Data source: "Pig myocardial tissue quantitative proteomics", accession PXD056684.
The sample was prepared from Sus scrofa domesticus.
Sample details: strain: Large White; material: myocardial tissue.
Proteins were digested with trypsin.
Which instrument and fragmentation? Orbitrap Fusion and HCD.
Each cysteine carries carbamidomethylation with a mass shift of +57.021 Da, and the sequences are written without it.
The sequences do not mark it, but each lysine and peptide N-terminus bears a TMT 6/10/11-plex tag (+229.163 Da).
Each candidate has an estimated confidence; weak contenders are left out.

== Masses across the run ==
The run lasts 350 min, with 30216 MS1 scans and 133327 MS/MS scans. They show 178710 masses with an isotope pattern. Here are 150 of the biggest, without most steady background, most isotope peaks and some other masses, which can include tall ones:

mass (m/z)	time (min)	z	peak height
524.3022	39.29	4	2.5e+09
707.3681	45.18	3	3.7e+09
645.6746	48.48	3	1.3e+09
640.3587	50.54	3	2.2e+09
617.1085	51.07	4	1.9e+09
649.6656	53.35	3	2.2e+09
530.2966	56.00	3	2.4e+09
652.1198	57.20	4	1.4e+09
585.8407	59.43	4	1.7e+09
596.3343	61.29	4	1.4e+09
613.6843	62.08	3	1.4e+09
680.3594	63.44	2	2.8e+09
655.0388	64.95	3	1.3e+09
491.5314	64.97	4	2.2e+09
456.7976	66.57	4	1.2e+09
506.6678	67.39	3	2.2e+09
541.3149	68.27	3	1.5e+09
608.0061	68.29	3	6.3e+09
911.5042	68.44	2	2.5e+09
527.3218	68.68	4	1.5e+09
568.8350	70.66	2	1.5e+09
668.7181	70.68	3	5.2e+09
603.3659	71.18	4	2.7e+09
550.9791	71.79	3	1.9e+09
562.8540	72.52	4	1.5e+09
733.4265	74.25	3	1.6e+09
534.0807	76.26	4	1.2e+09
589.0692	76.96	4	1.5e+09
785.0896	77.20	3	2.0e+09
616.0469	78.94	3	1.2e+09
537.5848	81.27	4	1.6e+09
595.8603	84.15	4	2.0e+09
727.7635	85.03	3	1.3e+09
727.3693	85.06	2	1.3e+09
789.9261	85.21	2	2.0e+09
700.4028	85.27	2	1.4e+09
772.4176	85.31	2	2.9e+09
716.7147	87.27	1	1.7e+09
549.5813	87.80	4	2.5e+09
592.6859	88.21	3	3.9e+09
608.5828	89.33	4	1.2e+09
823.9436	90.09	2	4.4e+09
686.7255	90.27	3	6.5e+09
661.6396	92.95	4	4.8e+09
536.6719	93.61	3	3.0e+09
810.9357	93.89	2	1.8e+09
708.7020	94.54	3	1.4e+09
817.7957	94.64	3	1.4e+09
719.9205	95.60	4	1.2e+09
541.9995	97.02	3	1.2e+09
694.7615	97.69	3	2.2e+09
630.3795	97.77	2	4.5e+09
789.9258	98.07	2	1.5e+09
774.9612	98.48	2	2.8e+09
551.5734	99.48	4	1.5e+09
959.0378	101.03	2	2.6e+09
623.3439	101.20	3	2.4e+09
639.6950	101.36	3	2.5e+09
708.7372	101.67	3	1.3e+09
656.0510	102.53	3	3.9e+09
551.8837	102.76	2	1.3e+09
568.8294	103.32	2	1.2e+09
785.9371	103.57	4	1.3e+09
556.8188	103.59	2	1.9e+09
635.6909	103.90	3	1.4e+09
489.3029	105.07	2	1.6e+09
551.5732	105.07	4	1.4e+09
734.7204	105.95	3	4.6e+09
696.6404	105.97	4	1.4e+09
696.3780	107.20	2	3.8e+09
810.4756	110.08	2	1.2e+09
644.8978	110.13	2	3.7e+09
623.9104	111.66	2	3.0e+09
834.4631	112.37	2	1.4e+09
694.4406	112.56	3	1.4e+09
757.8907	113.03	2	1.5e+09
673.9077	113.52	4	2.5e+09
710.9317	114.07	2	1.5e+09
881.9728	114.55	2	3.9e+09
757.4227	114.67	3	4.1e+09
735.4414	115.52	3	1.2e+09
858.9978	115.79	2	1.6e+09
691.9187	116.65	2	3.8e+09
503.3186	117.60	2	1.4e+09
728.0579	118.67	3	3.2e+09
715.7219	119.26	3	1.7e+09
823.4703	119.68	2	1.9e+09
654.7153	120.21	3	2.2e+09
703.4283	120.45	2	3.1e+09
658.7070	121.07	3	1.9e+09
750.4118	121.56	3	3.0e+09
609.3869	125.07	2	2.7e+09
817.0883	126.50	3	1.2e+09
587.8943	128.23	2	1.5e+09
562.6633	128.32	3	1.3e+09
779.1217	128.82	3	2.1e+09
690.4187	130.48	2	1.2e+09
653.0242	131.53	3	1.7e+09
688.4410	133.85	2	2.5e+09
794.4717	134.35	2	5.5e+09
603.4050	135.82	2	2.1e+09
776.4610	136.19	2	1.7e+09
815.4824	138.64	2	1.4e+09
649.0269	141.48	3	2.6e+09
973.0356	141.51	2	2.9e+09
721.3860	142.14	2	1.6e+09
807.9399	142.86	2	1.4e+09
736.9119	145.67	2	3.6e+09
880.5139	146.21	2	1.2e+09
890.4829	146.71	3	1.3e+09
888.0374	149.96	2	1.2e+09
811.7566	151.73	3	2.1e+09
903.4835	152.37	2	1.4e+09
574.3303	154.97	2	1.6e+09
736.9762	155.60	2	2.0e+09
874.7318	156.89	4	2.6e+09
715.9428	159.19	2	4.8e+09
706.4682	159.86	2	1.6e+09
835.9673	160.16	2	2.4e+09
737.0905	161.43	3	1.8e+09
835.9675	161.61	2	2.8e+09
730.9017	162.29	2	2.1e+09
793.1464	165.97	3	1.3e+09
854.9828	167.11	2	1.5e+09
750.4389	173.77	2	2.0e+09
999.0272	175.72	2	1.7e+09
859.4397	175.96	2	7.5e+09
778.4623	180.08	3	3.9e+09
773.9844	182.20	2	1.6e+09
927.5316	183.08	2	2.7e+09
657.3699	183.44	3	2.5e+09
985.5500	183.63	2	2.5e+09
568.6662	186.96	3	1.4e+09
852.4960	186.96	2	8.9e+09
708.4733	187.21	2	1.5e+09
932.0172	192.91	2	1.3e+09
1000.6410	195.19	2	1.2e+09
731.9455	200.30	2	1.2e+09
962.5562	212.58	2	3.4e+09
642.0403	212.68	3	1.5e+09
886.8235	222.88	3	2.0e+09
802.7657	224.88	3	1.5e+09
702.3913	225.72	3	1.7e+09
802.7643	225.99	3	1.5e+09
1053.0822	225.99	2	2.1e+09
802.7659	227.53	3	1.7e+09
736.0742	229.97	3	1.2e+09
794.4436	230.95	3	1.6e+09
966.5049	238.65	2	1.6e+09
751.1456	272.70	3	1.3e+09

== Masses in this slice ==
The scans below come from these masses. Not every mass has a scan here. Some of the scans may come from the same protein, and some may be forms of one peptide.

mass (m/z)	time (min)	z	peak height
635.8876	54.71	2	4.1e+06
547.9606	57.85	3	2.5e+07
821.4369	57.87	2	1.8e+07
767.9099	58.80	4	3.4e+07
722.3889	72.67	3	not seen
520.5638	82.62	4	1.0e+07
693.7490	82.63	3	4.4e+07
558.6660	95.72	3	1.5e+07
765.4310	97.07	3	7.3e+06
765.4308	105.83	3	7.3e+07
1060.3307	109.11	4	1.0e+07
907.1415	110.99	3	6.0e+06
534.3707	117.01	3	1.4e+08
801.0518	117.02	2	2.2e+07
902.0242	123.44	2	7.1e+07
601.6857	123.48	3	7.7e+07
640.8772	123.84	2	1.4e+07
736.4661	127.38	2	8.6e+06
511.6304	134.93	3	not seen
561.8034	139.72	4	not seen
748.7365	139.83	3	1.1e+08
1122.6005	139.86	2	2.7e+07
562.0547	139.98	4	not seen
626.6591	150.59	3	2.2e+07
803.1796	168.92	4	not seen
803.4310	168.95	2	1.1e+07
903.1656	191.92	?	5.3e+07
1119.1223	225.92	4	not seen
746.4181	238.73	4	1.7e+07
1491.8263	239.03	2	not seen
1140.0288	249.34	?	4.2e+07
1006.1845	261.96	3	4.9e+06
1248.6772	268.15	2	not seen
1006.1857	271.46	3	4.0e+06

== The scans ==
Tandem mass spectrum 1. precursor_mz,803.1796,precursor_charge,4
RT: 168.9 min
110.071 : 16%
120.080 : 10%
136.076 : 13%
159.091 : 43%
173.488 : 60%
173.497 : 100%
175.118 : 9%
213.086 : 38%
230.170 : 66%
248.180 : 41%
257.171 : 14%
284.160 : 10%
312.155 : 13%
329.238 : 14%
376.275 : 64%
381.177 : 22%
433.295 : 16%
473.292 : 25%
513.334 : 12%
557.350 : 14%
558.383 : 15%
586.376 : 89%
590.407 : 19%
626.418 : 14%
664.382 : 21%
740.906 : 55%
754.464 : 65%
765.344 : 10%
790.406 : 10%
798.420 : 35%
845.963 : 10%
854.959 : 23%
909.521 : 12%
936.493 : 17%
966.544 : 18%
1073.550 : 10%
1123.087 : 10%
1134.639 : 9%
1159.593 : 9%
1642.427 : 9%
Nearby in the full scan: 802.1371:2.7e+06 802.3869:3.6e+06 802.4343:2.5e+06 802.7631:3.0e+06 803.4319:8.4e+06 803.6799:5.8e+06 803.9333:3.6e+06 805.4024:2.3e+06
Peaks accounted for: 376.28 is y1; 513.33 is y2; 257.17 is y2++; 626.42 is y3; 740.91 is y11++; 798.42 is y12++; 854.96 is y13++; 936.49 is y14++; 329.24 is b1; 473.29 is b3; 586.38 is b4; 754.46 is b6; 966.54 is b8; 845.96 is y13-H2O++; 1134.64 is b10-H2O; 558.38 is a4; 213.09 is internal PD; 312.16 is internal PDV; 381.18 is internal PAPD; 110.07 is Imm-H; 136.08 is Imm-Y; 159.09 is Imm-W; 230.17 is intact tag
Assignment: VSGLPAPDVSWYLN(deam)GRPVQSDDLHK
Certainty: confident
Protein: Myotilin (MYOT, A0A8D1LJR6)

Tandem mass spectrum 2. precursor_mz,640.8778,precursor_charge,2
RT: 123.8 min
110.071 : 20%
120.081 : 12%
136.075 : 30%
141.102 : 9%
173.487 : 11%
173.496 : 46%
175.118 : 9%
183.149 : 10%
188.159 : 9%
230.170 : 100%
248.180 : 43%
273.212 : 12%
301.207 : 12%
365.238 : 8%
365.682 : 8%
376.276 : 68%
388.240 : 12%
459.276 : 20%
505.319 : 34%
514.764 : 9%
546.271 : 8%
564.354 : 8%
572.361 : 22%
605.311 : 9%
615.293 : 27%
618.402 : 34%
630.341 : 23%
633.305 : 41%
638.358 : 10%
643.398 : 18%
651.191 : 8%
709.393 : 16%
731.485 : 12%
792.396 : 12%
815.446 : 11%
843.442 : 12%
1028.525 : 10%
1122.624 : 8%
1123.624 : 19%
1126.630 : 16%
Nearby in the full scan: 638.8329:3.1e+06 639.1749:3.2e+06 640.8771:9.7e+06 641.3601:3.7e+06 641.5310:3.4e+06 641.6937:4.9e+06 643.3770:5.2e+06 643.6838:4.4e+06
Peaks accounted for: 376.28 is y1; 301.21 is b1; 388.24 is b2; 459.28 is b3; 792.40 is b5; 273.21 is a1; 230.17 is intact tag
Assignment: ASAWM(ox)LK
Certainty: confident
Protein: Tetraspanin (TSPAN6, A0A4X1W4N2)

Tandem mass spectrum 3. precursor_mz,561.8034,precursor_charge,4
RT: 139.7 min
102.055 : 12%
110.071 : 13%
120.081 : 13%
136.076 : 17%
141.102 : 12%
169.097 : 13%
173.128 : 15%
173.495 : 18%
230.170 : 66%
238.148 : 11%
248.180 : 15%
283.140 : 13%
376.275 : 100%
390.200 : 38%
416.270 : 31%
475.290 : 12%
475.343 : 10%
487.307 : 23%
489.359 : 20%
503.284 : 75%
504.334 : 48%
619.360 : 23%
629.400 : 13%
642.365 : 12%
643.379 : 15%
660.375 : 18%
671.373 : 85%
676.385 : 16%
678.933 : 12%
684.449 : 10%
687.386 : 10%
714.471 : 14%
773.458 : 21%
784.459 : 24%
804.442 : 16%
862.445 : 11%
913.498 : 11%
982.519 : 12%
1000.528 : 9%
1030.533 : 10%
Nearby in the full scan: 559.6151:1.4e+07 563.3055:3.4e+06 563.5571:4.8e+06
Peaks accounted for: 376.28 is y1; 504.33 is y2; 619.36 is y3; 862.45 is y5; 1030.53 is y7; 390.20 is b1; 503.28 is b2; 671.37 is b4; 784.46 is b5; 913.50 is b6; 1000.53 is b7; 487.31 is y2-NH3; 982.52 is b7-H2O; 475.29 is a2; 643.38 is a4; 141.10 is internal PA-CO; 169.10 is internal PA; 283.14 is internal PAN; 102.06 is Imm-E; 230.17 is intact tag
Assignment: CIPALESITPANEDQK
Certainty: confident
Protein: 60 kDa heat shock protein, mitochondrial (F1SMZ7)

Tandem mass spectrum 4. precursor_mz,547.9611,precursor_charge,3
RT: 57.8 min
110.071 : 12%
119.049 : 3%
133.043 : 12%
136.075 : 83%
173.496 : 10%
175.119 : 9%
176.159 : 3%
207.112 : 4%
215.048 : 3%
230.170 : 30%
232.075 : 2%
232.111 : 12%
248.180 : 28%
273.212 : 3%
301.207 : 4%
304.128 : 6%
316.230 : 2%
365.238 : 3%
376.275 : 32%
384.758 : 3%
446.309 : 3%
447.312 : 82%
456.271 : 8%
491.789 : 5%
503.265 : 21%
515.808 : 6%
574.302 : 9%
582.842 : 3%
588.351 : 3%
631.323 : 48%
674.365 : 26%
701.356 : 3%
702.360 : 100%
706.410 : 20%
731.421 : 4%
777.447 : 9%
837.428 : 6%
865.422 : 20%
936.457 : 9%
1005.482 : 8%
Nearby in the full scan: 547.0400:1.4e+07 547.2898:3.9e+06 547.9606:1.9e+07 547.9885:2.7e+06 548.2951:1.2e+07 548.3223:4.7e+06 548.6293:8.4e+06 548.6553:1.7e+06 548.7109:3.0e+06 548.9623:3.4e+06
Peaks accounted for: 376.28 is y1; 447.31 is y2; 706.41 is y4; 777.45 is y5; 301.21 is b1; 503.27 is b3; 574.30 is b4; 631.32 is b5; 702.36 is b6; 865.42 is b7; 936.46 is b8; 273.21 is a1; 674.37 is a6; 837.43 is a7; 232.08 is internal AC; 133.04 is Imm-C(cam); 136.08 is Imm-Y; 230.17 is intact tag
Assignment: ASDAGAYACVAK
Certainty: confident
Protein: Myotilin (MYOT, A0A8D1LJR6)

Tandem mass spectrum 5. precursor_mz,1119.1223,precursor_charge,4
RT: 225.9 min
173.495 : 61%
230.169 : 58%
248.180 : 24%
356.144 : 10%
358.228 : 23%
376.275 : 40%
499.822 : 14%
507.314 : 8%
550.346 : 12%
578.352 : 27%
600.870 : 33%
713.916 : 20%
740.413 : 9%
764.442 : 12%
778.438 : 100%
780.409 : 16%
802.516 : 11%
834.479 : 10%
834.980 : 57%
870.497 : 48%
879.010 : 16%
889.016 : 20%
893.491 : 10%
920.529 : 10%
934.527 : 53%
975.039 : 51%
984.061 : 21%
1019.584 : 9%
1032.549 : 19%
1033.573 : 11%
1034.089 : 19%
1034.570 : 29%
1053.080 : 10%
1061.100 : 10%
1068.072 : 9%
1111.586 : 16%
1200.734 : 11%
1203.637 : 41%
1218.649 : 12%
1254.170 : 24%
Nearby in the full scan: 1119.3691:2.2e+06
Peaks accounted for: 376.28 is y1; 507.31 is y2; 578.35 is y3; 780.41 is y5; 893.49 is y6; 889.02 is y12++; 975.04 is y14++; 1032.55 is y15++; 1068.07 is y16++; 1111.59 is y17++; 1218.65 is y19++; 1254.17 is y20++; 358.23 is b1; 802.52 is b3; 499.82 is b5++; 550.35 is b6++; 1200.73 is b7; 600.87 is b7++; 713.92 is b9++; 778.44 is b10++; 834.98 is b11++; 870.50 is b12++; 934.53 is b13++; 984.06 is b14++; 1019.58 is b15++; 1061.10 is b16-H2O++; 356.14 is internal PEE; 230.17 is intact tag
Assignment: QSKPVTTPEEIAQVATISAN(deam)GDKEIGNIISDAMK
Certainty: confident
Protein: 60 kDa heat shock protein, mitochondrial (F1SMZ7)

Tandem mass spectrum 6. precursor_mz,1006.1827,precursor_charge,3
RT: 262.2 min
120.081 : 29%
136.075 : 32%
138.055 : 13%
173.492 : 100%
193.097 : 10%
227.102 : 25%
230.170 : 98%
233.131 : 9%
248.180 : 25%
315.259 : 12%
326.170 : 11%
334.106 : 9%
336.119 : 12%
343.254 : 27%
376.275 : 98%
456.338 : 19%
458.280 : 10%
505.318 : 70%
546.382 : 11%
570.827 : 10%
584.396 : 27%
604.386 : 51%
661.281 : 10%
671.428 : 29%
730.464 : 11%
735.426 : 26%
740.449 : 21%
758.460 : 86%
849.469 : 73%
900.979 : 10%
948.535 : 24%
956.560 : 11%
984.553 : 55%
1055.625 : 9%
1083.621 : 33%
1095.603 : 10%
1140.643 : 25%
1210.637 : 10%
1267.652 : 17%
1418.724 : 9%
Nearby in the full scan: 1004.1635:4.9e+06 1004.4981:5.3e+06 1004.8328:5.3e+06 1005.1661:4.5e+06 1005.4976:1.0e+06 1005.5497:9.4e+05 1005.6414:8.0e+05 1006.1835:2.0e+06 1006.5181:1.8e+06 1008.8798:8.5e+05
Peaks accounted for: 376.28 is y1; 505.32 is y2; 604.39 is y3; 735.43 is y4; 849.47 is y5; 948.54 is y6; 1095.60 is y7; 1210.64 is y8; 1267.65 is y9; 343.25 is b1; 456.34 is b2; 584.40 is b3; 671.43 is b4; 758.46 is b5; 984.55 is b7; 1083.62 is b8; 1140.64 is b9; 1418.72 is b11; 740.45 is b5-H2O; 315.26 is a1; 730.46 is a5; 956.56 is a7; 1055.63 is a8; 227.10 is internal PE; 326.17 is internal PEV; 334.11 is internal DAM(ox); 336.12 is internal GYD; 661.28 is internal PEVGYD; 120.08 is Imm-F; 136.08 is Imm-Y; 230.17 is intact tag
Assignment: ILQSSPEVGYDAM(ox)LGDFVNMVEK
Certainty: confident
Protein: 60 kDa heat shock protein, mitochondrial (F1SMZ7)

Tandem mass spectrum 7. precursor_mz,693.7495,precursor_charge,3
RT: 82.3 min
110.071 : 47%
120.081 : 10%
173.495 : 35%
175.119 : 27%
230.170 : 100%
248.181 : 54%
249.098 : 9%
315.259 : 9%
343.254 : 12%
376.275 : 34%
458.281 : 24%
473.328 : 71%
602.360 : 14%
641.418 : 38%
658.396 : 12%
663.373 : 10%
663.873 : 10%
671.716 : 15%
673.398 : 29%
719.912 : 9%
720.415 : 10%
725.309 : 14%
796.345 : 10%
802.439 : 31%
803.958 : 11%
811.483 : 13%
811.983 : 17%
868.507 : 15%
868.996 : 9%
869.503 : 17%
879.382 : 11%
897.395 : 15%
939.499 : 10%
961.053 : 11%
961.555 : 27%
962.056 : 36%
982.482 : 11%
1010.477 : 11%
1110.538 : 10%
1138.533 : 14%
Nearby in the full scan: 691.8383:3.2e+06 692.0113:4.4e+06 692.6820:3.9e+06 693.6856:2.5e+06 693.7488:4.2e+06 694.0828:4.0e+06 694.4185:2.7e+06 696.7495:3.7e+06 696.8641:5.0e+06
Peaks accounted for: 376.28 is y1; 473.33 is y2; 641.42 is y4; 811.48 is y13++; 869.00 is y14++; 343.25 is b1; 458.28 is b2; 658.40 is b4; 663.37 is b10++; 719.91 is b11++; 803.96 is b13++; 868.51 is b6-NH3; 315.26 is a1; 230.17 is intact tag; 663.87 is b10++ iso1; 720.42 is b11++ iso1; 811.98 is y13++ iso1; 869.50 is y14++ iso1
Assignment: LDVTARPNQTLPAPK
Certainty: confident
Protein: Myotilin (MYOT, A0A8D1LJR6)

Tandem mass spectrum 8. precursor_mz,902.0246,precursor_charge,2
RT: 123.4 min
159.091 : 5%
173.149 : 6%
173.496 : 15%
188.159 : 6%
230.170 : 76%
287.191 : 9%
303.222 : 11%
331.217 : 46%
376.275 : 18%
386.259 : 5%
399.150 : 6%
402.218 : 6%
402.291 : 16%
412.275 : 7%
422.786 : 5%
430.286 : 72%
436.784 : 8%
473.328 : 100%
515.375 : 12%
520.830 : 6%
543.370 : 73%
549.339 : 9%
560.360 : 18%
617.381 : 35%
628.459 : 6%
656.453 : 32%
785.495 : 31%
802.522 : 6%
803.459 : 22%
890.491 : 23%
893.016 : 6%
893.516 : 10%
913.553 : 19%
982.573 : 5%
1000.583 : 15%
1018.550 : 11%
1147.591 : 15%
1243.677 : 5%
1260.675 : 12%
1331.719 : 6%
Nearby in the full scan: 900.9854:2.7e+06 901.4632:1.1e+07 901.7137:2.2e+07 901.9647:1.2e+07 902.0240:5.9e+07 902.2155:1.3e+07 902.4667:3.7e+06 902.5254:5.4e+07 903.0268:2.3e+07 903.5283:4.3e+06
Peaks accounted for: 376.28 is y1; 473.33 is y2; 560.36 is y3; 617.38 is y4; 803.46 is y5; 890.49 is y6; 1018.55 is y7; 1147.59 is y8; 1260.68 is y9; 331.22 is b1; 430.29 is b2; 543.37 is b3; 656.45 is b4; 785.50 is b5; 913.55 is b6; 1000.58 is b7; 1243.68 is b9; 412.28 is b2-H2O; 982.57 is b7-H2O; 303.22 is a1; 402.29 is a2; 515.38 is a3; 628.46 is a4; 893.02 is p-H2O++; 893.52 is p-NH3++; 159.09 is Imm-W; 230.17 is intact tag
Assignment: TVIIEQSWGSPK
Certainty: confident
Protein: 60 kDa heat shock protein, mitochondrial (F1SMZ7)

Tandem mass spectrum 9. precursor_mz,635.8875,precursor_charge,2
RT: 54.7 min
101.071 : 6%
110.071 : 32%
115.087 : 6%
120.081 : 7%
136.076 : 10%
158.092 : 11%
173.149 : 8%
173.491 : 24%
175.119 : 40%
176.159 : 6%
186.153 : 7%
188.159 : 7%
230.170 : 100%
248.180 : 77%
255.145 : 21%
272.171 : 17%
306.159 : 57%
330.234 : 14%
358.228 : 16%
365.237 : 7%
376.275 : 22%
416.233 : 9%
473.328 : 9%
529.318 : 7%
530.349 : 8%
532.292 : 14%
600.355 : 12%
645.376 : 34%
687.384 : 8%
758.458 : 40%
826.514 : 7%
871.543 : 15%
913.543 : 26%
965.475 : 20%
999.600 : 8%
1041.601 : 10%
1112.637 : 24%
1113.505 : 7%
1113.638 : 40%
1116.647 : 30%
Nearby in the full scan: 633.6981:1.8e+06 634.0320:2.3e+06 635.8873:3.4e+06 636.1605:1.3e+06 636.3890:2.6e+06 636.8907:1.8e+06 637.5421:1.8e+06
Peaks accounted for: 175.12 is y1; 272.17 is y2; 826.51 is y7; 913.54 is y8; 358.23 is b1; 532.29 is b3; 645.38 is b4; 758.46 is b5; 871.54 is b6; 999.60 is b7; 158.09 is y1-NH3; 255.15 is y2-NH3; 330.23 is a1; 101.07 is Imm-Q; 230.17 is intact tag
Assignment: QSSIIIQPR
Certainty: confident
Protein: Myotilin (MYOT, A0A8D1LJR6)

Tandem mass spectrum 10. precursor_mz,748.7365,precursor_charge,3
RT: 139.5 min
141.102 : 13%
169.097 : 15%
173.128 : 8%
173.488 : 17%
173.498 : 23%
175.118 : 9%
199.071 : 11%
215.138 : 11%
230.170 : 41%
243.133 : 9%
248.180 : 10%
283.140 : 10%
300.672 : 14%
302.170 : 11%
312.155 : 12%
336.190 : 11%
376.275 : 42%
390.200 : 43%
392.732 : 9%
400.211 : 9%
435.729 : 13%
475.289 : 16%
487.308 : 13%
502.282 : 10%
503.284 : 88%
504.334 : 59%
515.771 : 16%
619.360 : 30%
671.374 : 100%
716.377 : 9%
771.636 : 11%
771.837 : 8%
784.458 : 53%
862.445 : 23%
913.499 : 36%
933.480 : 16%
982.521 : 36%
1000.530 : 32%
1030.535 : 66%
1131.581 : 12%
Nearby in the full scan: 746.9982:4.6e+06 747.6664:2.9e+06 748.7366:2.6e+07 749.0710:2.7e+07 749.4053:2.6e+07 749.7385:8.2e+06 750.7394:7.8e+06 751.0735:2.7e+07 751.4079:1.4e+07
The same neutral mass as scan 3, at another charge and at about the same time. Recurring here: scan 3's b5, b6, b7, y1, y2, y3, y5 and y7.
Peaks accounted for: 376.28 is y1; 504.33 is y2; 619.36 is y3; 862.45 is y5; 933.48 is y6; 1030.54 is y7; 515.77 is y7++; 1131.58 is y8; 390.20 is b1; 503.28 is b2; 671.37 is b4; 784.46 is b5; 913.50 is b6; 1000.53 is b7; 487.31 is y2-NH3; 982.52 is b7-H2O; 475.29 is a2; 141.10 is internal PA-CO; 169.10 is internal PA; 215.14 is internal IT; 243.13 is internal LE; 283.14 is internal PAN; 302.17 is internal SIT; 230.17 is intact tag
Assignment: CIPALESITPANEDQK
Certainty: confident
Protein: 60 kDa heat shock protein, mitochondrial (F1SMZ7)

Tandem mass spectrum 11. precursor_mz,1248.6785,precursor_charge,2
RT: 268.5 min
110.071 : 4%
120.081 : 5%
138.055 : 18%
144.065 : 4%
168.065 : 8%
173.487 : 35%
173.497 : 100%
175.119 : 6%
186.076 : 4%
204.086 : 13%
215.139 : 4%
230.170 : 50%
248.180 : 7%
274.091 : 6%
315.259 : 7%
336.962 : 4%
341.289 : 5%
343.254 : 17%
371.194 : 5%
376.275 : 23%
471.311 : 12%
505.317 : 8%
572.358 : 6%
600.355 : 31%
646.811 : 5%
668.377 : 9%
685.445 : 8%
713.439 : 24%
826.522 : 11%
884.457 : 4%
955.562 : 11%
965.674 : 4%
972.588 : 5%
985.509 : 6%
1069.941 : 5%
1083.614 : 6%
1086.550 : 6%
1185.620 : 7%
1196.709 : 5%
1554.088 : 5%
Peaks accounted for: 376.28 is y1; 505.32 is y2; 668.38 is y3; 884.46 is y5; 985.51 is y6; 1086.55 is y7; 1185.62 is y8; 343.25 is b1; 471.31 is b2; 600.36 is b3; 713.44 is b4; 826.52 is b5; 955.56 is b6; 1083.61 is b7; 1196.71 is b8; 315.26 is a1; 572.36 is a3; 685.45 is a4; 371.19 is internal QEI; 230.17 is intact tag
Assignment: IQEIIEQLDVTTSEYEK
Certainty: confident
Protein: 60 kDa heat shock protein, mitochondrial (F1SMZ7)

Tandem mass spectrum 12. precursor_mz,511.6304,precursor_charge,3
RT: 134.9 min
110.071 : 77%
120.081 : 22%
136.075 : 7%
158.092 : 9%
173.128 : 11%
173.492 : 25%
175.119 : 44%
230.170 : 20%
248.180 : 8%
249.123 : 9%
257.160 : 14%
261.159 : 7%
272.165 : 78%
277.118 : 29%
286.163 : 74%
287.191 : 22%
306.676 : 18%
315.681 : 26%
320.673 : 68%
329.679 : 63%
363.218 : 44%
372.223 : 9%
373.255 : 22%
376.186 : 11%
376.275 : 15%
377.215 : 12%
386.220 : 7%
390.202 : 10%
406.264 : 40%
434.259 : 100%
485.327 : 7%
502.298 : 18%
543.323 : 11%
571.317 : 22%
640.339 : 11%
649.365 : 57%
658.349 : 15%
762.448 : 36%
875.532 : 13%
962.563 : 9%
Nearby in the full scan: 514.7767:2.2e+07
Peaks accounted for: 175.12 is y1; 373.26 is y3; 502.30 is y4; 649.37 is y5; 762.45 is y6; 875.53 is y7; 962.56 is y8; 287.19 is b1; 434.26 is b2; 571.32 is b3; 286.16 is b3++; 658.35 is b4; 329.68 is b4++; 386.22 is b5++; 158.09 is y1-NH3; 257.16 is y2-NH3; 640.34 is b4-H2O; 320.67 is b4-H2O++; 377.22 is b5-H2O++; 406.26 is a2; 543.32 is a3; 249.12 is internal FE-CO; 261.16 is internal IF; 277.12 is internal FE; 376.19 is internal FEV; 390.20 is internal IFE; 110.07 is Imm-H; 120.08 is Imm-F; 230.17 is intact tag
Assignment: GFHSLIFEVVR
Certainty: confident
Protein: Myotilin (MYOT, A0A8D1LJR6)

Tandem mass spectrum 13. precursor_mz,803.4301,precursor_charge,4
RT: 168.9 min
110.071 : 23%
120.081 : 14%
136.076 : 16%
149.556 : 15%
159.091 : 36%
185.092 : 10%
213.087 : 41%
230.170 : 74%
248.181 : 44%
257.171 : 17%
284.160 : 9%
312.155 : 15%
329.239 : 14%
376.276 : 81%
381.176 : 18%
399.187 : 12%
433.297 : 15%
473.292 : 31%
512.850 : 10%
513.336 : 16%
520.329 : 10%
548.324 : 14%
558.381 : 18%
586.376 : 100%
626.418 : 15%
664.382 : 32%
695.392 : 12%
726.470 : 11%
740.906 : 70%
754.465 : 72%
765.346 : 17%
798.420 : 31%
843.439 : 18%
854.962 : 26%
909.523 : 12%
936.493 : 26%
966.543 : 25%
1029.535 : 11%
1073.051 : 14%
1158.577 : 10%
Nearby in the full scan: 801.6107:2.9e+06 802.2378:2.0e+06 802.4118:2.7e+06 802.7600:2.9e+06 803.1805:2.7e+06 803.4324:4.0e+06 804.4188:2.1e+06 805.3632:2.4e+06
Peaks accounted for: 376.28 is y1; 513.34 is y2; 257.17 is y2++; 626.42 is y3; 740.91 is y11++; 798.42 is y12++; 854.96 is y13++; 936.49 is y14++; 1029.54 is y15++; 1073.05 is y16++; 329.24 is b1; 473.29 is b3; 586.38 is b4; 754.47 is b6; 966.54 is b8; 558.38 is a4; 726.47 is a6; 185.09 is internal PD-CO; 213.09 is internal PD; 312.16 is internal PDV; 381.18 is internal PAPD; 399.19 is internal PDVS; 110.07 is Imm-H; 136.08 is Imm-Y; 159.09 is Imm-W; 230.17 is intact tag
Assignment: VSGLPAPDVSWYLN(deam)GRPVQSDDLHK picked at isotope +1
Certainty: probable
Protein: Myotilin (MYOT, A0A8D1LJR6)

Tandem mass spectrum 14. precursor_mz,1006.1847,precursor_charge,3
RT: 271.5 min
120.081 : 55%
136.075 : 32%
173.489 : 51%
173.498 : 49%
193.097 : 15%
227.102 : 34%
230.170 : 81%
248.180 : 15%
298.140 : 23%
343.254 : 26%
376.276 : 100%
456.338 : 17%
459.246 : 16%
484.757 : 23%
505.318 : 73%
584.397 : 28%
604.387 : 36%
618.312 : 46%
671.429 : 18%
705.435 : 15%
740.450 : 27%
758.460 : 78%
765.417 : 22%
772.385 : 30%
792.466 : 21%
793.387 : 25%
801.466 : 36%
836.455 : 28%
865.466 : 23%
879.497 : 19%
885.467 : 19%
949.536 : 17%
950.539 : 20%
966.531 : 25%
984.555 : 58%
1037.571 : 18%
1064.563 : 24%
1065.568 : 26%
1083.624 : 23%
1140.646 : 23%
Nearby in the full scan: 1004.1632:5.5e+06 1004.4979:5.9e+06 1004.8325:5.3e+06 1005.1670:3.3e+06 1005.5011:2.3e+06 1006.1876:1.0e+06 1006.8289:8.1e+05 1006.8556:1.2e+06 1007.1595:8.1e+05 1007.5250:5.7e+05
Same precursor as scan 6, but 9 min later. A modification may sit on another residue here, which would move the fragments between the two sites. Recurring here: that scan's b4, b5, b7, b8, b9, y1, y2 and y3.
Peaks accounted for: 376.28 is y1; 505.32 is y2; 604.39 is y3; 865.47 is y5; 343.25 is b1; 456.34 is b2; 584.40 is b3; 671.43 is b4; 758.46 is b5; 984.56 is b7; 1083.62 is b8; 1140.65 is b9; 801.47 is y5-CH4SO; 740.45 is b5-H2O; 227.10 is internal PE; 120.08 is Imm-F; 136.08 is Imm-Y; 230.17 is intact tag
Assignment: ILQSSPEVGYDAMLGDFVNM(ox)VEK
Certainty: probable
Protein: 60 kDa heat shock protein, mitochondrial (F1SMZ7)
Another precursor seems to contribute: ICDPGLTAFEPEALGNLVEGMDFHR/3 at m/z 1006.49, with 459.25 is y3; 618.31 is b3; 772.39 is b5; 885.47 is b6

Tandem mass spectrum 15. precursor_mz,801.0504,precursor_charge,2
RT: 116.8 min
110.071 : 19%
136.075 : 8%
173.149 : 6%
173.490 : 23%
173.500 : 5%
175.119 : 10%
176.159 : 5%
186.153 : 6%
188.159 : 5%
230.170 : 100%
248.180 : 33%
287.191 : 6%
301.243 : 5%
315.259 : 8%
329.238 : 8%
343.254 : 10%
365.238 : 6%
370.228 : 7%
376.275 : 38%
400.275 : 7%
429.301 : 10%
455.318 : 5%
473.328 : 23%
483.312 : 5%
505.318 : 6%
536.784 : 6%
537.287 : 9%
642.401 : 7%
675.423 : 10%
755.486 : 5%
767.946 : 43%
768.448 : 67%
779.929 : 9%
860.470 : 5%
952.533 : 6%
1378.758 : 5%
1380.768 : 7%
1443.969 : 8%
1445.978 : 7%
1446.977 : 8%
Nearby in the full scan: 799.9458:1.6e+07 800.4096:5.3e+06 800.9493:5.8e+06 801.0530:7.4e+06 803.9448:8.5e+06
Peaks accounted for: 376.28 is y1; 343.25 is b1; 400.28 is b2; 642.40 is b4; 755.49 is b5; 315.26 is a1; 230.17 is intact tag
Assignment: IGLEIIKK
Certainty: probable
Protein: 60 kDa heat shock protein, mitochondrial (F1SMZ7)

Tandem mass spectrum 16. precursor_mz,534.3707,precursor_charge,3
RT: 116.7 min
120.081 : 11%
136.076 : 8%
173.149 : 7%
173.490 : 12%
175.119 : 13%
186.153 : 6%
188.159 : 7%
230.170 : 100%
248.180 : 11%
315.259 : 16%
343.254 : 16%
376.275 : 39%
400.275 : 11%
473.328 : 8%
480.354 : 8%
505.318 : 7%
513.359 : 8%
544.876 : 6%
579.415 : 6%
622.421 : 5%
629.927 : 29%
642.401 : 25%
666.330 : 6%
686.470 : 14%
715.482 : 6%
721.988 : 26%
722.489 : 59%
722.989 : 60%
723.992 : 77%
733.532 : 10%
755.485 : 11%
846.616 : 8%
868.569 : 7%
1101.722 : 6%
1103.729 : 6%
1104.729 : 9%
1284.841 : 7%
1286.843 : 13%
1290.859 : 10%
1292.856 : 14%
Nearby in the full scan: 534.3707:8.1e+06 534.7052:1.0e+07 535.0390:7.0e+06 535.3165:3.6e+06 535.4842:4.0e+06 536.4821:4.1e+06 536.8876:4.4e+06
The same neutral mass as scan 15, in a different charge state and at about the same time. Recurring here: scan 15's b1, b2, b4, b5 and y1.
Peaks accounted for: 376.28 is y1; 733.53 is y2; 846.62 is y3; 480.35 is y4++; 544.88 is y5++; 629.93 is y7++; 343.25 is b1; 400.28 is b2; 513.36 is b3; 642.40 is b4; 755.49 is b5; 868.57 is b6; 315.26 is a1; 230.17 is intact tag
Assignment: IGLEIIKK
Certainty: confident
Protein: 60 kDa heat shock protein, mitochondrial (F1SMZ7)

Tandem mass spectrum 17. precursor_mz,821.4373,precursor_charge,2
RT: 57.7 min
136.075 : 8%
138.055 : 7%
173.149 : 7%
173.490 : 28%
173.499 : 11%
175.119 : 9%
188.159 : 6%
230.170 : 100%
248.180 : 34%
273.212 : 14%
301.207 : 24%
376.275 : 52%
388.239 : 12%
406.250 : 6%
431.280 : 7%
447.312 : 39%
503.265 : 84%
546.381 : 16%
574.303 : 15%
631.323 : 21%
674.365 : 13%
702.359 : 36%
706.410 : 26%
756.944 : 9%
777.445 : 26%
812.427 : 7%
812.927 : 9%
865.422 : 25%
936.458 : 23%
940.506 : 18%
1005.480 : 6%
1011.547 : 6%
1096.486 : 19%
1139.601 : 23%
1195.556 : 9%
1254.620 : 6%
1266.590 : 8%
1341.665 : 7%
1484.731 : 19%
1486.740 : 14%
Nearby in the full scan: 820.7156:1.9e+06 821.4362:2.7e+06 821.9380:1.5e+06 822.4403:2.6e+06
Same neutral mass as scan 4, at another charge and at about the same time. Shared peaks include scan 4's b5, b6, b7, b8, y1, y2, y4 and y5.
Peaks accounted for: 376.28 is y1; 447.31 is y2; 546.38 is y3; 706.41 is y4; 777.45 is y5; 940.51 is y6; 1011.55 is y7; 1139.60 is y9; 1254.62 is y10; 1341.67 is y11; 301.21 is b1; 388.24 is b2; 503.27 is b3; 574.30 is b4; 631.32 is b5; 702.36 is b6; 865.42 is b7; 936.46 is b8; 1096.49 is b9; 1195.56 is b10; 1266.59 is b11; 273.21 is a1; 674.37 is a6; 812.43 is p-H2O++; 812.93 is p-NH3++; 136.08 is Imm-Y; 230.17 is intact tag
Assignment: ASDAGAYACVAK
Certainty: confident
Protein: Myotilin (MYOT, A0A8D1LJR6)

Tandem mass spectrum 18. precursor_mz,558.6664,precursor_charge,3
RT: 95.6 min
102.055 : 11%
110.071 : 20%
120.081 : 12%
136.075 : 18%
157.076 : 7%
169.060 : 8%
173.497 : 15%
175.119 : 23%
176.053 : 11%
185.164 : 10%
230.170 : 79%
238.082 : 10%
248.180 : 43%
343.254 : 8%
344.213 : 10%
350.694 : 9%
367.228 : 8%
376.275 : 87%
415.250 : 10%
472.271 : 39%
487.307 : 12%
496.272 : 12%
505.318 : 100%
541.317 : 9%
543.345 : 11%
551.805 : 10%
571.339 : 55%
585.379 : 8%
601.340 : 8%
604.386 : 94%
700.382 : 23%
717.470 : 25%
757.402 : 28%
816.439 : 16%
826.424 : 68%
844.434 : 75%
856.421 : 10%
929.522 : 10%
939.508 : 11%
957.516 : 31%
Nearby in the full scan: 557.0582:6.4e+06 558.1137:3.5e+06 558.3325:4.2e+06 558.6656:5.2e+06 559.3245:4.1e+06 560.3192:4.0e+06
Peaks accounted for: 376.28 is y1; 505.32 is y2; 604.39 is y3; 717.47 is y4; 344.21 is b1; 415.25 is b2; 472.27 is b3; 571.34 is b4; 700.38 is b5; 757.40 is b6; 844.43 is b7; 957.52 is b8; 487.31 is y2-H2O; 826.42 is b7-H2O; 939.51 is b8-H2O; 543.35 is a4; 816.44 is a7; 929.52 is a8; 102.06 is Imm-E; 230.17 is intact tag
Assignment: NAGVEGSLIVEK
Certainty: confident
Protein: 60 kDa heat shock protein, mitochondrial (F1SMZ7)

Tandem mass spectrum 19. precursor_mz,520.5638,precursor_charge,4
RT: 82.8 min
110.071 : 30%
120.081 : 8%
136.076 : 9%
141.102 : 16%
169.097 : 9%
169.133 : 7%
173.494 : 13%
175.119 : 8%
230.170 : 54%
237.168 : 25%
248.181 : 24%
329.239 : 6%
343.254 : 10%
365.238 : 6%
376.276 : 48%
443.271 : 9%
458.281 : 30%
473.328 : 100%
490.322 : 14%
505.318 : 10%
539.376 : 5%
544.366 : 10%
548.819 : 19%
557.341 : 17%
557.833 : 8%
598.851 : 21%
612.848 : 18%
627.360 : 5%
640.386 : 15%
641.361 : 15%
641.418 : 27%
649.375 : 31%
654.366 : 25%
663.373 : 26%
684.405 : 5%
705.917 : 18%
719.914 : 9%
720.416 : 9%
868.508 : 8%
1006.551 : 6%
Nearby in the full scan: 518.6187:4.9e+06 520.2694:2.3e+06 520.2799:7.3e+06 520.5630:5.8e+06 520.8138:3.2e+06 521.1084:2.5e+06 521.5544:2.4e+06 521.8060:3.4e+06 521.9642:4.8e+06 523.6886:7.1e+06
Same neutral mass as scan 7, in a different charge state and at about the same time. Shared peaks include scan 7's b1, b2, b10++, b11++, y1, y2 and y4.
Peaks accounted for: 376.28 is y1; 473.33 is y2; 237.17 is y2++; 544.37 is y3; 641.42 is y4; 343.25 is b1; 458.28 is b2; 443.27 is b6++; 548.82 is b8++; 612.85 is b9++; 663.37 is b10++; 719.91 is b11++; 640.39 is b4-H2O; 868.51 is b6-NH3; 654.37 is b10-H2O++; 141.10 is internal PA-CO; 169.10 is internal PA; 230.17 is intact tag; 720.42 is b11++ iso1
Assignment: LDVTARPNQTLPAPK
Certainty: confident
Protein: Myotilin (MYOT, A0A8D1LJR6)

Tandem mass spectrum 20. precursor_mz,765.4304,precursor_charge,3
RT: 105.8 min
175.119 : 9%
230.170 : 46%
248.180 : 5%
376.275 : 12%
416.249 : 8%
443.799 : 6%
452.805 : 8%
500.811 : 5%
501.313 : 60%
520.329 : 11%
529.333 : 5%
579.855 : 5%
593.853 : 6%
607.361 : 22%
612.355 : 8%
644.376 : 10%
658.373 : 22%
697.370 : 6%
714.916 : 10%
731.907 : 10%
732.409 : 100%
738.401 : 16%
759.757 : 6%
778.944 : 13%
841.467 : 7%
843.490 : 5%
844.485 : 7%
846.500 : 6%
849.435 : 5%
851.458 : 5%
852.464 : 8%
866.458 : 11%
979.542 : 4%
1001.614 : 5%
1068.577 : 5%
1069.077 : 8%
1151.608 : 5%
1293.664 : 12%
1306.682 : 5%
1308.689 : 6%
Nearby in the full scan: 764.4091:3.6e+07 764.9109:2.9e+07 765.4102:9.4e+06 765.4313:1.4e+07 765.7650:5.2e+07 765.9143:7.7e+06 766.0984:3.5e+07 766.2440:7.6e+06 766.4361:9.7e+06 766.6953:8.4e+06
Peaks accounted for: 376.28 is y1; 520.33 is y3; 607.36 is y4; 738.40 is y5; 866.46 is y6; 979.54 is y7; 1293.66 is y10; 416.25 is b1; 529.33 is b2; 443.80 is b3++; 849.44 is y6-NH3; 230.17 is intact tag
Assignment: WLKNGQEIQMSGSK picked at isotope +1
Certainty: probable
Protein: Myosin-binding protein C, cardiac-type (A0A8D0S2S8)

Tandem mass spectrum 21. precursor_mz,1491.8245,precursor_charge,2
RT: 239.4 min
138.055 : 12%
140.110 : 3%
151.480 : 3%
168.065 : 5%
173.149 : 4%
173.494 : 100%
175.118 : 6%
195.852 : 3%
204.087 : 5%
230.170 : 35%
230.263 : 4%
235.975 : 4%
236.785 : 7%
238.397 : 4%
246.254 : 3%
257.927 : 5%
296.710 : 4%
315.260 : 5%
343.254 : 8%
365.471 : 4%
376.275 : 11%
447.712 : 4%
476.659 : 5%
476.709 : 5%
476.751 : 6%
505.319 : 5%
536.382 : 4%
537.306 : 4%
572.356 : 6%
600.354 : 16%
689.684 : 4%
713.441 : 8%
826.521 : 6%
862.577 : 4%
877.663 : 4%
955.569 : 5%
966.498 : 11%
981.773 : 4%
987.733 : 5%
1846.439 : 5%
Against scan 11, this peptide measures about 486.29 Da heavier. Shared peaks include that scan's b1, b3, b4, b5, b6, y1 and y2.
Peaks accounted for: 376.28 is y1; 505.32 is y2; 862.58 is y3; 343.25 is b1; 600.35 is b3; 713.44 is b4; 826.52 is b5; 955.57 is b6; 315.26 is a1; 572.36 is a3; 230.17 is intact tag
Assignment: IQEIIEQLDVTTSEYEKEK
Certainty: probable
Protein: 60 kDa heat shock protein, mitochondrial (F1SMZ7)

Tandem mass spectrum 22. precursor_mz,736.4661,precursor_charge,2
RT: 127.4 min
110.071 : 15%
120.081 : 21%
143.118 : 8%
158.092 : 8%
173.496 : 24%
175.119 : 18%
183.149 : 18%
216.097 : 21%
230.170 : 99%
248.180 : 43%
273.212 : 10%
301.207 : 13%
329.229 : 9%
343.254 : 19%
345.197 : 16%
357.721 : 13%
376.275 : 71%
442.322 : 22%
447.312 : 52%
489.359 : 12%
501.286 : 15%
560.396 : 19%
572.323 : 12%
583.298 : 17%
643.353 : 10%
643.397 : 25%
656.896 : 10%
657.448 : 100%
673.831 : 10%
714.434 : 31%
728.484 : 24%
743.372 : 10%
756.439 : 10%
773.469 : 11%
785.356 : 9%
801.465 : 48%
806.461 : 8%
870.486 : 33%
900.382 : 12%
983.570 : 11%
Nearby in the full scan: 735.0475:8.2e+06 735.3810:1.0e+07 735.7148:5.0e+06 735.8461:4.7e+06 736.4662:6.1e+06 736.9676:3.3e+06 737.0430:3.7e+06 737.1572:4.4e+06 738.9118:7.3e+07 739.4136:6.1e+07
Peaks accounted for: 376.28 is y1; 489.36 is y2; 301.21 is b1; 501.29 is b3; 572.32 is b4; 756.44 is b6; 870.49 is b7; 983.57 is b8; 273.21 is a1; 230.17 is intact tag
Assignment: AAEAAINILK
Certainty: confident
Protein: Interferon-inducible double-stranded RNA-dependent protein kinase activator A (PRKRA, A0A4X1UG29)

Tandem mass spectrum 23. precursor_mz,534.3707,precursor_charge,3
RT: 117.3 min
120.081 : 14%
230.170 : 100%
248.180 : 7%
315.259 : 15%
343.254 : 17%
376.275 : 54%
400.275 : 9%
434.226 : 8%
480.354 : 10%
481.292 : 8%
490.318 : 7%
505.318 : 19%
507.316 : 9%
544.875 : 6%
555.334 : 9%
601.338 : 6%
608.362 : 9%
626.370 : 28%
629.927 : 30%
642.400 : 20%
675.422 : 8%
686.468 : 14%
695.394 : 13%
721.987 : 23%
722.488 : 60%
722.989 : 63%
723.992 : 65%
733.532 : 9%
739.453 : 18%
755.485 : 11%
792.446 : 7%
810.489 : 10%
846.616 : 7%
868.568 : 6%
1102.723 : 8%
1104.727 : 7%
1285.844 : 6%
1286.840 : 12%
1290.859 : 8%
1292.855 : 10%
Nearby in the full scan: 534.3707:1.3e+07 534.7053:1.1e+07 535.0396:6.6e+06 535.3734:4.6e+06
The same precursor as scan 16. Recurring here: scan 16's b5, b6, y1, y2, y3, y4++, y5++ and y7++.
Peaks accounted for: 376.28 is y1; 733.53 is y2; 846.62 is y3; 480.35 is y4++; 544.88 is y5++; 629.93 is y7++; 343.25 is b1; 400.28 is b2; 642.40 is b4; 755.49 is b5; 868.57 is b6; 315.26 is a1; 230.17 is intact tag
Assignment: IGLEIIKK
Certainty: confident
Protein: 60 kDa heat shock protein, mitochondrial (F1SMZ7)

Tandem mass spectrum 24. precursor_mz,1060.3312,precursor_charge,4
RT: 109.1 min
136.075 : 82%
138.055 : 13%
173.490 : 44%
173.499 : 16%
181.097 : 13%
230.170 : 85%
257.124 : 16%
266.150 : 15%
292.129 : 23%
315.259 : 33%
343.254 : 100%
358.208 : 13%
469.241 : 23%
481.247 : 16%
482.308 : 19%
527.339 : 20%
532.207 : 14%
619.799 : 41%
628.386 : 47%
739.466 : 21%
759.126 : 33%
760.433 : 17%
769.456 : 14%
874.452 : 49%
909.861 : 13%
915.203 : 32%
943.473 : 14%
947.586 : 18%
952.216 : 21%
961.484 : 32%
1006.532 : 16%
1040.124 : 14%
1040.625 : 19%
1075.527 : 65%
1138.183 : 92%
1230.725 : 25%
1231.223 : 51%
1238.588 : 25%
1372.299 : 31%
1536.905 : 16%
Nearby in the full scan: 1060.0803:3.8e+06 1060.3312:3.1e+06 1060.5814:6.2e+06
Peaks accounted for: 482.31 is y4; 1536.91 is y12; 947.59 is y13++; 1040.12 is y15++; 1138.18 is y17++; 759.13 is y17+++; 1230.73 is y19++; 1372.30 is y22++; 915.20 is y22+++; 343.25 is b1; 527.34 is b3; 628.39 is b4; 874.45 is b6; 961.48 is b7; 1075.53 is b8; 1238.59 is b9; 943.47 is b7-H2O; 315.26 is a1; 257.12 is internal QQ; 292.13 is internal YQ; 469.24 is internal PSVGQ; 532.21 is internal PSTMD; 739.47 is internal PVNAK; 136.08 is Imm-Y; 230.17 is intact tag; 1040.63 is y15++ iso1; 1231.22 is y19++ iso1
Assignment: IPSTMDSNYQQPSVGQPVNAKPSQSLNAKPIPR picked at isotope +1
Certainty: probable
Protein: Myotilin (MYOT, A0A8D1LJR6)

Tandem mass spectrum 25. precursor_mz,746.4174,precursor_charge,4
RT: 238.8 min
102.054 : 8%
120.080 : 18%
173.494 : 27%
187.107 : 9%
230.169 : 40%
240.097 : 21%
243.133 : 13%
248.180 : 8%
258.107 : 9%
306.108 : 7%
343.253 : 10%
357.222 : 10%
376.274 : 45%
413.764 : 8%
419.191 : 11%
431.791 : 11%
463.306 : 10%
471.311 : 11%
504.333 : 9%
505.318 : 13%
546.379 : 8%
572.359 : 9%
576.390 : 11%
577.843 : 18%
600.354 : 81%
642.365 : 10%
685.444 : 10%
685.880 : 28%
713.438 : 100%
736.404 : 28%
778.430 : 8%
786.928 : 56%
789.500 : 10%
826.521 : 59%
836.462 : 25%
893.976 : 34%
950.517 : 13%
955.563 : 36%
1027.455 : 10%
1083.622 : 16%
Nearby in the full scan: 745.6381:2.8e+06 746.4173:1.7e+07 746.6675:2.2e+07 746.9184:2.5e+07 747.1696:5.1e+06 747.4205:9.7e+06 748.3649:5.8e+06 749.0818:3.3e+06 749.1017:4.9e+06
Same neutral mass as scan 21, in a different charge state. Recurring here: scan 21's b1, b3, b4, b5, b6, y1 and y2.
Peaks accounted for: 376.27 is y1; 505.32 is y2; 431.79 is y3++; 577.84 is y5++; 642.37 is y6++; 685.88 is y7++; 736.40 is y8++; 786.93 is y9++; 836.46 is y10++; 893.98 is y11++; 950.52 is y12++; 343.25 is b1; 471.31 is b2; 600.35 is b3; 713.44 is b4; 826.52 is b5; 955.56 is b6; 1083.62 is b7; 572.36 is a3; 685.44 is a4; 240.10 is internal QE-H2O; 243.13 is internal EI; 258.11 is internal QE; 102.05 is Imm-E; 230.17 is intact tag
Assignment: IQEIIEQLDVTTSEYEKEK
Certainty: confident
Protein: 60 kDa heat shock protein, mitochondrial (F1SMZ7)

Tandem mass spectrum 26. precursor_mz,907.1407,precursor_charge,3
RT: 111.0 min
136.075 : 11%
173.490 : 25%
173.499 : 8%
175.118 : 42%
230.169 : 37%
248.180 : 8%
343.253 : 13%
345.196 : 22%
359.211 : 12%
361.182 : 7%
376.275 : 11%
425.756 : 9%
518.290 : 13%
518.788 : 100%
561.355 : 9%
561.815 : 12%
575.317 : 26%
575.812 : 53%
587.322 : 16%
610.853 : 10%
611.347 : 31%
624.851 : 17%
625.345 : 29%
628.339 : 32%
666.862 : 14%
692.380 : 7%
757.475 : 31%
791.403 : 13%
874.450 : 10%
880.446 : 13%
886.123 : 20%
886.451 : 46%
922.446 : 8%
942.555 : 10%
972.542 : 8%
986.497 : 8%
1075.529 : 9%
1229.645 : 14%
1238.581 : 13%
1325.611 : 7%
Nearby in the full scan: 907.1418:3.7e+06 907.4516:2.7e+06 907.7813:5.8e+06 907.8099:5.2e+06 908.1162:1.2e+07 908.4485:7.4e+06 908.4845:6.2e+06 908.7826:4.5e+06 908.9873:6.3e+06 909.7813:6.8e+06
Peaks accounted for: 376.28 is y1; 561.36 is y3; 757.48 is y5; 942.56 is y7; 343.25 is b1; 874.45 is b6; 1075.53 is b8; 1238.58 is b9; 136.08 is Imm-Y; 230.17 is intact tag
Assignment: IPSTMDSNYQQPSVGQPVNAK
Certainty: probable
Protein: Myotilin (MYOT, A0A8D1LJR6)

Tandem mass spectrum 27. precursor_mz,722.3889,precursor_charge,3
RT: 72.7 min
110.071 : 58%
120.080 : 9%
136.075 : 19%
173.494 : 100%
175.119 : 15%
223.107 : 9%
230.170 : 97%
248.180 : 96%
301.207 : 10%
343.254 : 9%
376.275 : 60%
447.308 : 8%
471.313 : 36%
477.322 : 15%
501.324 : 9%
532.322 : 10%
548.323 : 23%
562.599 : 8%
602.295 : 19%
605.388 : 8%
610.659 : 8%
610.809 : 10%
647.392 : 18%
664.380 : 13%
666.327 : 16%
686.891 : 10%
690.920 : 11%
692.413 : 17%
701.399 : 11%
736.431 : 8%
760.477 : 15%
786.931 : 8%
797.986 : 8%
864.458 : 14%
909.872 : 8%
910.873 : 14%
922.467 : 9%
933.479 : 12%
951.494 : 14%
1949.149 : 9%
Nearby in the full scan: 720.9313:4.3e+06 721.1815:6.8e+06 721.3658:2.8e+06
Peaks accounted for: 376.28 is y1; 477.32 is y2; 692.41 is y4; 343.25 is b1; 471.31 is b2; 136.08 is Imm-Y; 230.17 is intact tag
Assignment: LQPPGPETSSYSSQTK
Certainty: probable
Protein: Myotilin (MYOT, A0A8D1LJR6)
Another precursor seems to contribute: SIAYAESHDQALVGDK/3 at m/z 721.39, with 501.32 is b3; 548.32 is y3; 647.39 is y4; 760.48 is y5; 951.49 is b7

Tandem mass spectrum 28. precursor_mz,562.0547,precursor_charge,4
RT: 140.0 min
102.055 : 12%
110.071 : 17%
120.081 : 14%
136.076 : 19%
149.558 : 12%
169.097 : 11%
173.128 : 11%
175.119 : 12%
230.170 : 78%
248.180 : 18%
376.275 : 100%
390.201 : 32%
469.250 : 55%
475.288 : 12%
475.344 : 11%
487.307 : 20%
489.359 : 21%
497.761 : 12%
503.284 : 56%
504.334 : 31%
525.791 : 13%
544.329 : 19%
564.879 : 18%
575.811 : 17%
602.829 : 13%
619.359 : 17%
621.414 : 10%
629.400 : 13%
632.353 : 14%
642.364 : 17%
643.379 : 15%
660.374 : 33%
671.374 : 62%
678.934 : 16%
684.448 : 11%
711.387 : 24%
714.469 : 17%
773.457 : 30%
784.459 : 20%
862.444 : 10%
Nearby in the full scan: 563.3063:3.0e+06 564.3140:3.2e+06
Peaks accounted for: 376.28 is y1; 504.33 is y2; 619.36 is y3; 862.44 is y5; 390.20 is b1; 503.28 is b2; 671.37 is b4; 784.46 is b5; 487.31 is y2-NH3; 475.29 is a2; 643.38 is a4; 102.06 is Imm-E; 230.17 is intact tag
Assignment: CIPALESITPANEDQK picked at isotope +1
Certainty: confident
Protein: 60 kDa heat shock protein, mitochondrial (F1SMZ7)

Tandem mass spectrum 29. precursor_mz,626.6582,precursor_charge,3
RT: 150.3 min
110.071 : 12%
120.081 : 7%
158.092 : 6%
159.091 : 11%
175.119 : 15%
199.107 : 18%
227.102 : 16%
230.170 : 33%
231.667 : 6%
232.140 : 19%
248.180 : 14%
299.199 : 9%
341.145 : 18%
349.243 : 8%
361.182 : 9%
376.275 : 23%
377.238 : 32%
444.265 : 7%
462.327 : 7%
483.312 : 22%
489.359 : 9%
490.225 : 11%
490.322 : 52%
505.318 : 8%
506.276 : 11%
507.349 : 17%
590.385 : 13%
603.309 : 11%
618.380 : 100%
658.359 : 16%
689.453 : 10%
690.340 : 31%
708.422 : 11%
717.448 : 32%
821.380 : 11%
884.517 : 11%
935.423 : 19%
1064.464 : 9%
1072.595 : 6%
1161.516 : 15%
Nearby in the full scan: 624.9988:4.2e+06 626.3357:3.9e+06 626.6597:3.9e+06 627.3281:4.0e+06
Peaks accounted for: 175.12 is y1; 232.14 is y2; 361.18 is y3; 490.23 is y4; 603.31 is y5; 690.34 is y6; 821.38 is y7; 935.42 is y8; 1064.46 is y9; 1161.52 is y10; 377.24 is b1; 490.32 is b2; 618.38 is b3; 717.45 is b4; 158.09 is y1-NH3; 349.24 is a1; 462.33 is a2; 590.39 is a3; 689.45 is a4; 199.11 is internal PE-CO; 227.10 is internal PE; 341.15 is internal PEN; 120.08 is Imm-F; 230.17 is intact tag
Assignment: FIQVPENMSIEEGR
Certainty: confident
Protein: Myotilin (MYOT, A0A8D1LJR6)

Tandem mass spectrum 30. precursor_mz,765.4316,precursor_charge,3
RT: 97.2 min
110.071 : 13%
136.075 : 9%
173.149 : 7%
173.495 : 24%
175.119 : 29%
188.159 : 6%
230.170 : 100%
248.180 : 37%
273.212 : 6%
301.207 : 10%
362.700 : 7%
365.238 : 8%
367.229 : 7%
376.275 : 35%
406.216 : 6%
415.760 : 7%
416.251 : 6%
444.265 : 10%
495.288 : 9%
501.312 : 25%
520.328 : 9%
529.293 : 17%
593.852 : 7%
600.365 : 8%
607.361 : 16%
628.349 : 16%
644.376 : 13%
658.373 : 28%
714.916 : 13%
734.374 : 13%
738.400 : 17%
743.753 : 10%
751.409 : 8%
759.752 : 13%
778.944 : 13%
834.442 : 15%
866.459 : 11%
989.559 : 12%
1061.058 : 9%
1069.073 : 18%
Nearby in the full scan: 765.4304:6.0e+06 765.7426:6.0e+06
Peaks accounted for: 376.28 is y1; 501.31 is b4++; 593.85 is b6++; 658.37 is b7++; 759.75 is p-NH3+++; 230.17 is intact tag
Assignment: KEERGQEGVSCLSK
Certainty: probable
Protein: Zonadhesin (ZAN, Q28983)
Another precursor seems to contribute: WLKNGQEIQMSGSK/3 at m/z 765.10, with 520.33 is y3; 607.36 is y4; 738.40 is y5; 866.46 is y6

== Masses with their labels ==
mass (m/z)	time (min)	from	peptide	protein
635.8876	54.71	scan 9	QSSIIIQPR	MYOT
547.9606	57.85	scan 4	ASDAGAYACVAK	MYOT
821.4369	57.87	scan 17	ASDAGAYACVAK	MYOT
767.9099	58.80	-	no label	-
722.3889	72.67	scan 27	LQPPGPETSSYSSQTK	MYOT
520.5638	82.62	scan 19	LDVTARPNQTLPAPK	MYOT
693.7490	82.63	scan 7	LDVTARPNQTLPAPK	MYOT
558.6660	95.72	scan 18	NAGVEGSLIVEK	60 kDa heat shock protein, mitochondrial (F1SMZ7)
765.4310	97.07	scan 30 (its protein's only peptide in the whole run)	KEERGQEGVSCLSK	ZAN (rests on one peptide)
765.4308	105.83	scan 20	WLKNGQEIQMSGSK picked at isotope +1	Myosin-binding protein C, cardiac-type (A0A8D0S2S8)
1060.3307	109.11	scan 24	IPSTMDSNYQQPSVGQPVNAKPSQSLNAKPIPR picked at isotope +1	MYOT
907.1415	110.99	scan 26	IPSTMDSNYQQPSVGQPVNAK	MYOT
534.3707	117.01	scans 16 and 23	IGLEIIKK	60 kDa heat shock protein, mitochondrial (F1SMZ7)
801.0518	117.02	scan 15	IGLEIIKK	60 kDa heat shock protein, mitochondrial (F1SMZ7)
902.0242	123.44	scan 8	TVIIEQSWGSPK	60 kDa heat shock protein, mitochondrial (F1SMZ7)
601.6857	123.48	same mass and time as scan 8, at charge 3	TVIIEQSWGSPK	60 kDa heat shock protein, mitochondrial (F1SMZ7)
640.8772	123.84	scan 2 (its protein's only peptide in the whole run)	ASAWM(ox)LK	TSPAN6 (rests on one peptide)
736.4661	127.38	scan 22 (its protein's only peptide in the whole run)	AAEAAINILK	PRKRA (rests on one peptide)
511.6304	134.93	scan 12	GFHSLIFEVVR	MYOT
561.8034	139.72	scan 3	CIPALESITPANEDQK	60 kDa heat shock protein, mitochondrial (F1SMZ7)
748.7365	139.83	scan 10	CIPALESITPANEDQK	60 kDa heat shock protein, mitochondrial (F1SMZ7)
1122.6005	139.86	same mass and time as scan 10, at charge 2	CIPALESITPANEDQK	60 kDa heat shock protein, mitochondrial (F1SMZ7)
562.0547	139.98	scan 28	CIPALESITPANEDQK picked at isotope +1	60 kDa heat shock protein, mitochondrial (F1SMZ7)
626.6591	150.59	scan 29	FIQVPENMSIEEGR	MYOT
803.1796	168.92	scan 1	VSGLPAPDVSWYLN(deam)GRPVQSDDLHK	MYOT
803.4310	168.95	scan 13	VSGLPAPDVSWYLN(deam)GRPVQSDDLHK picked at isotope +1	MYOT
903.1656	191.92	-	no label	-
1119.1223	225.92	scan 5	QSKPVTTPEEIAQVATISAN(deam)GDKEIGNIISDAMK	60 kDa heat shock protein, mitochondrial (F1SMZ7)
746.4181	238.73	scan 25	IQEIIEQLDVTTSEYEKEK	60 kDa heat shock protein, mitochondrial (F1SMZ7)
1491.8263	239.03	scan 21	IQEIIEQLDVTTSEYEKEK	60 kDa heat shock protein, mitochondrial (F1SMZ7)
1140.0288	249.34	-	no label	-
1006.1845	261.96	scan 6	ILQSSPEVGYDAM(ox)LGDFVNMVEK	60 kDa heat shock protein, mitochondrial (F1SMZ7)
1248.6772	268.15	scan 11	IQEIIEQLDVTTSEYEK	60 kDa heat shock protein, mitochondrial (F1SMZ7)
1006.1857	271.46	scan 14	ILQSSPEVGYDAMLGDFVNM(ox)VEK	60 kDa heat shock protein, mitochondrial (F1SMZ7)

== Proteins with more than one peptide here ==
- Scans 1, 4, 7, 9, 12, 13, 17, 19, 24, 26, 27 and 29: 9 peptides of Myotilin (MYOT, A0A8D1LJR6). These scans cover residues 158-182, 249-281, 390-403, 411-435, 442-464 and 576-590 of its 636 residues.
- Scans 3, 5, 6, 8, 10, 11, 14, 15, 16, 18, 21, 23, 25 and 28: 8 peptides of 60 kDa heat shock protein, mitochondrial (F1SMZ7). These scans cover residues 61-72, 158-191, 371-389, 447-470 and 482-516 of its 573 residues.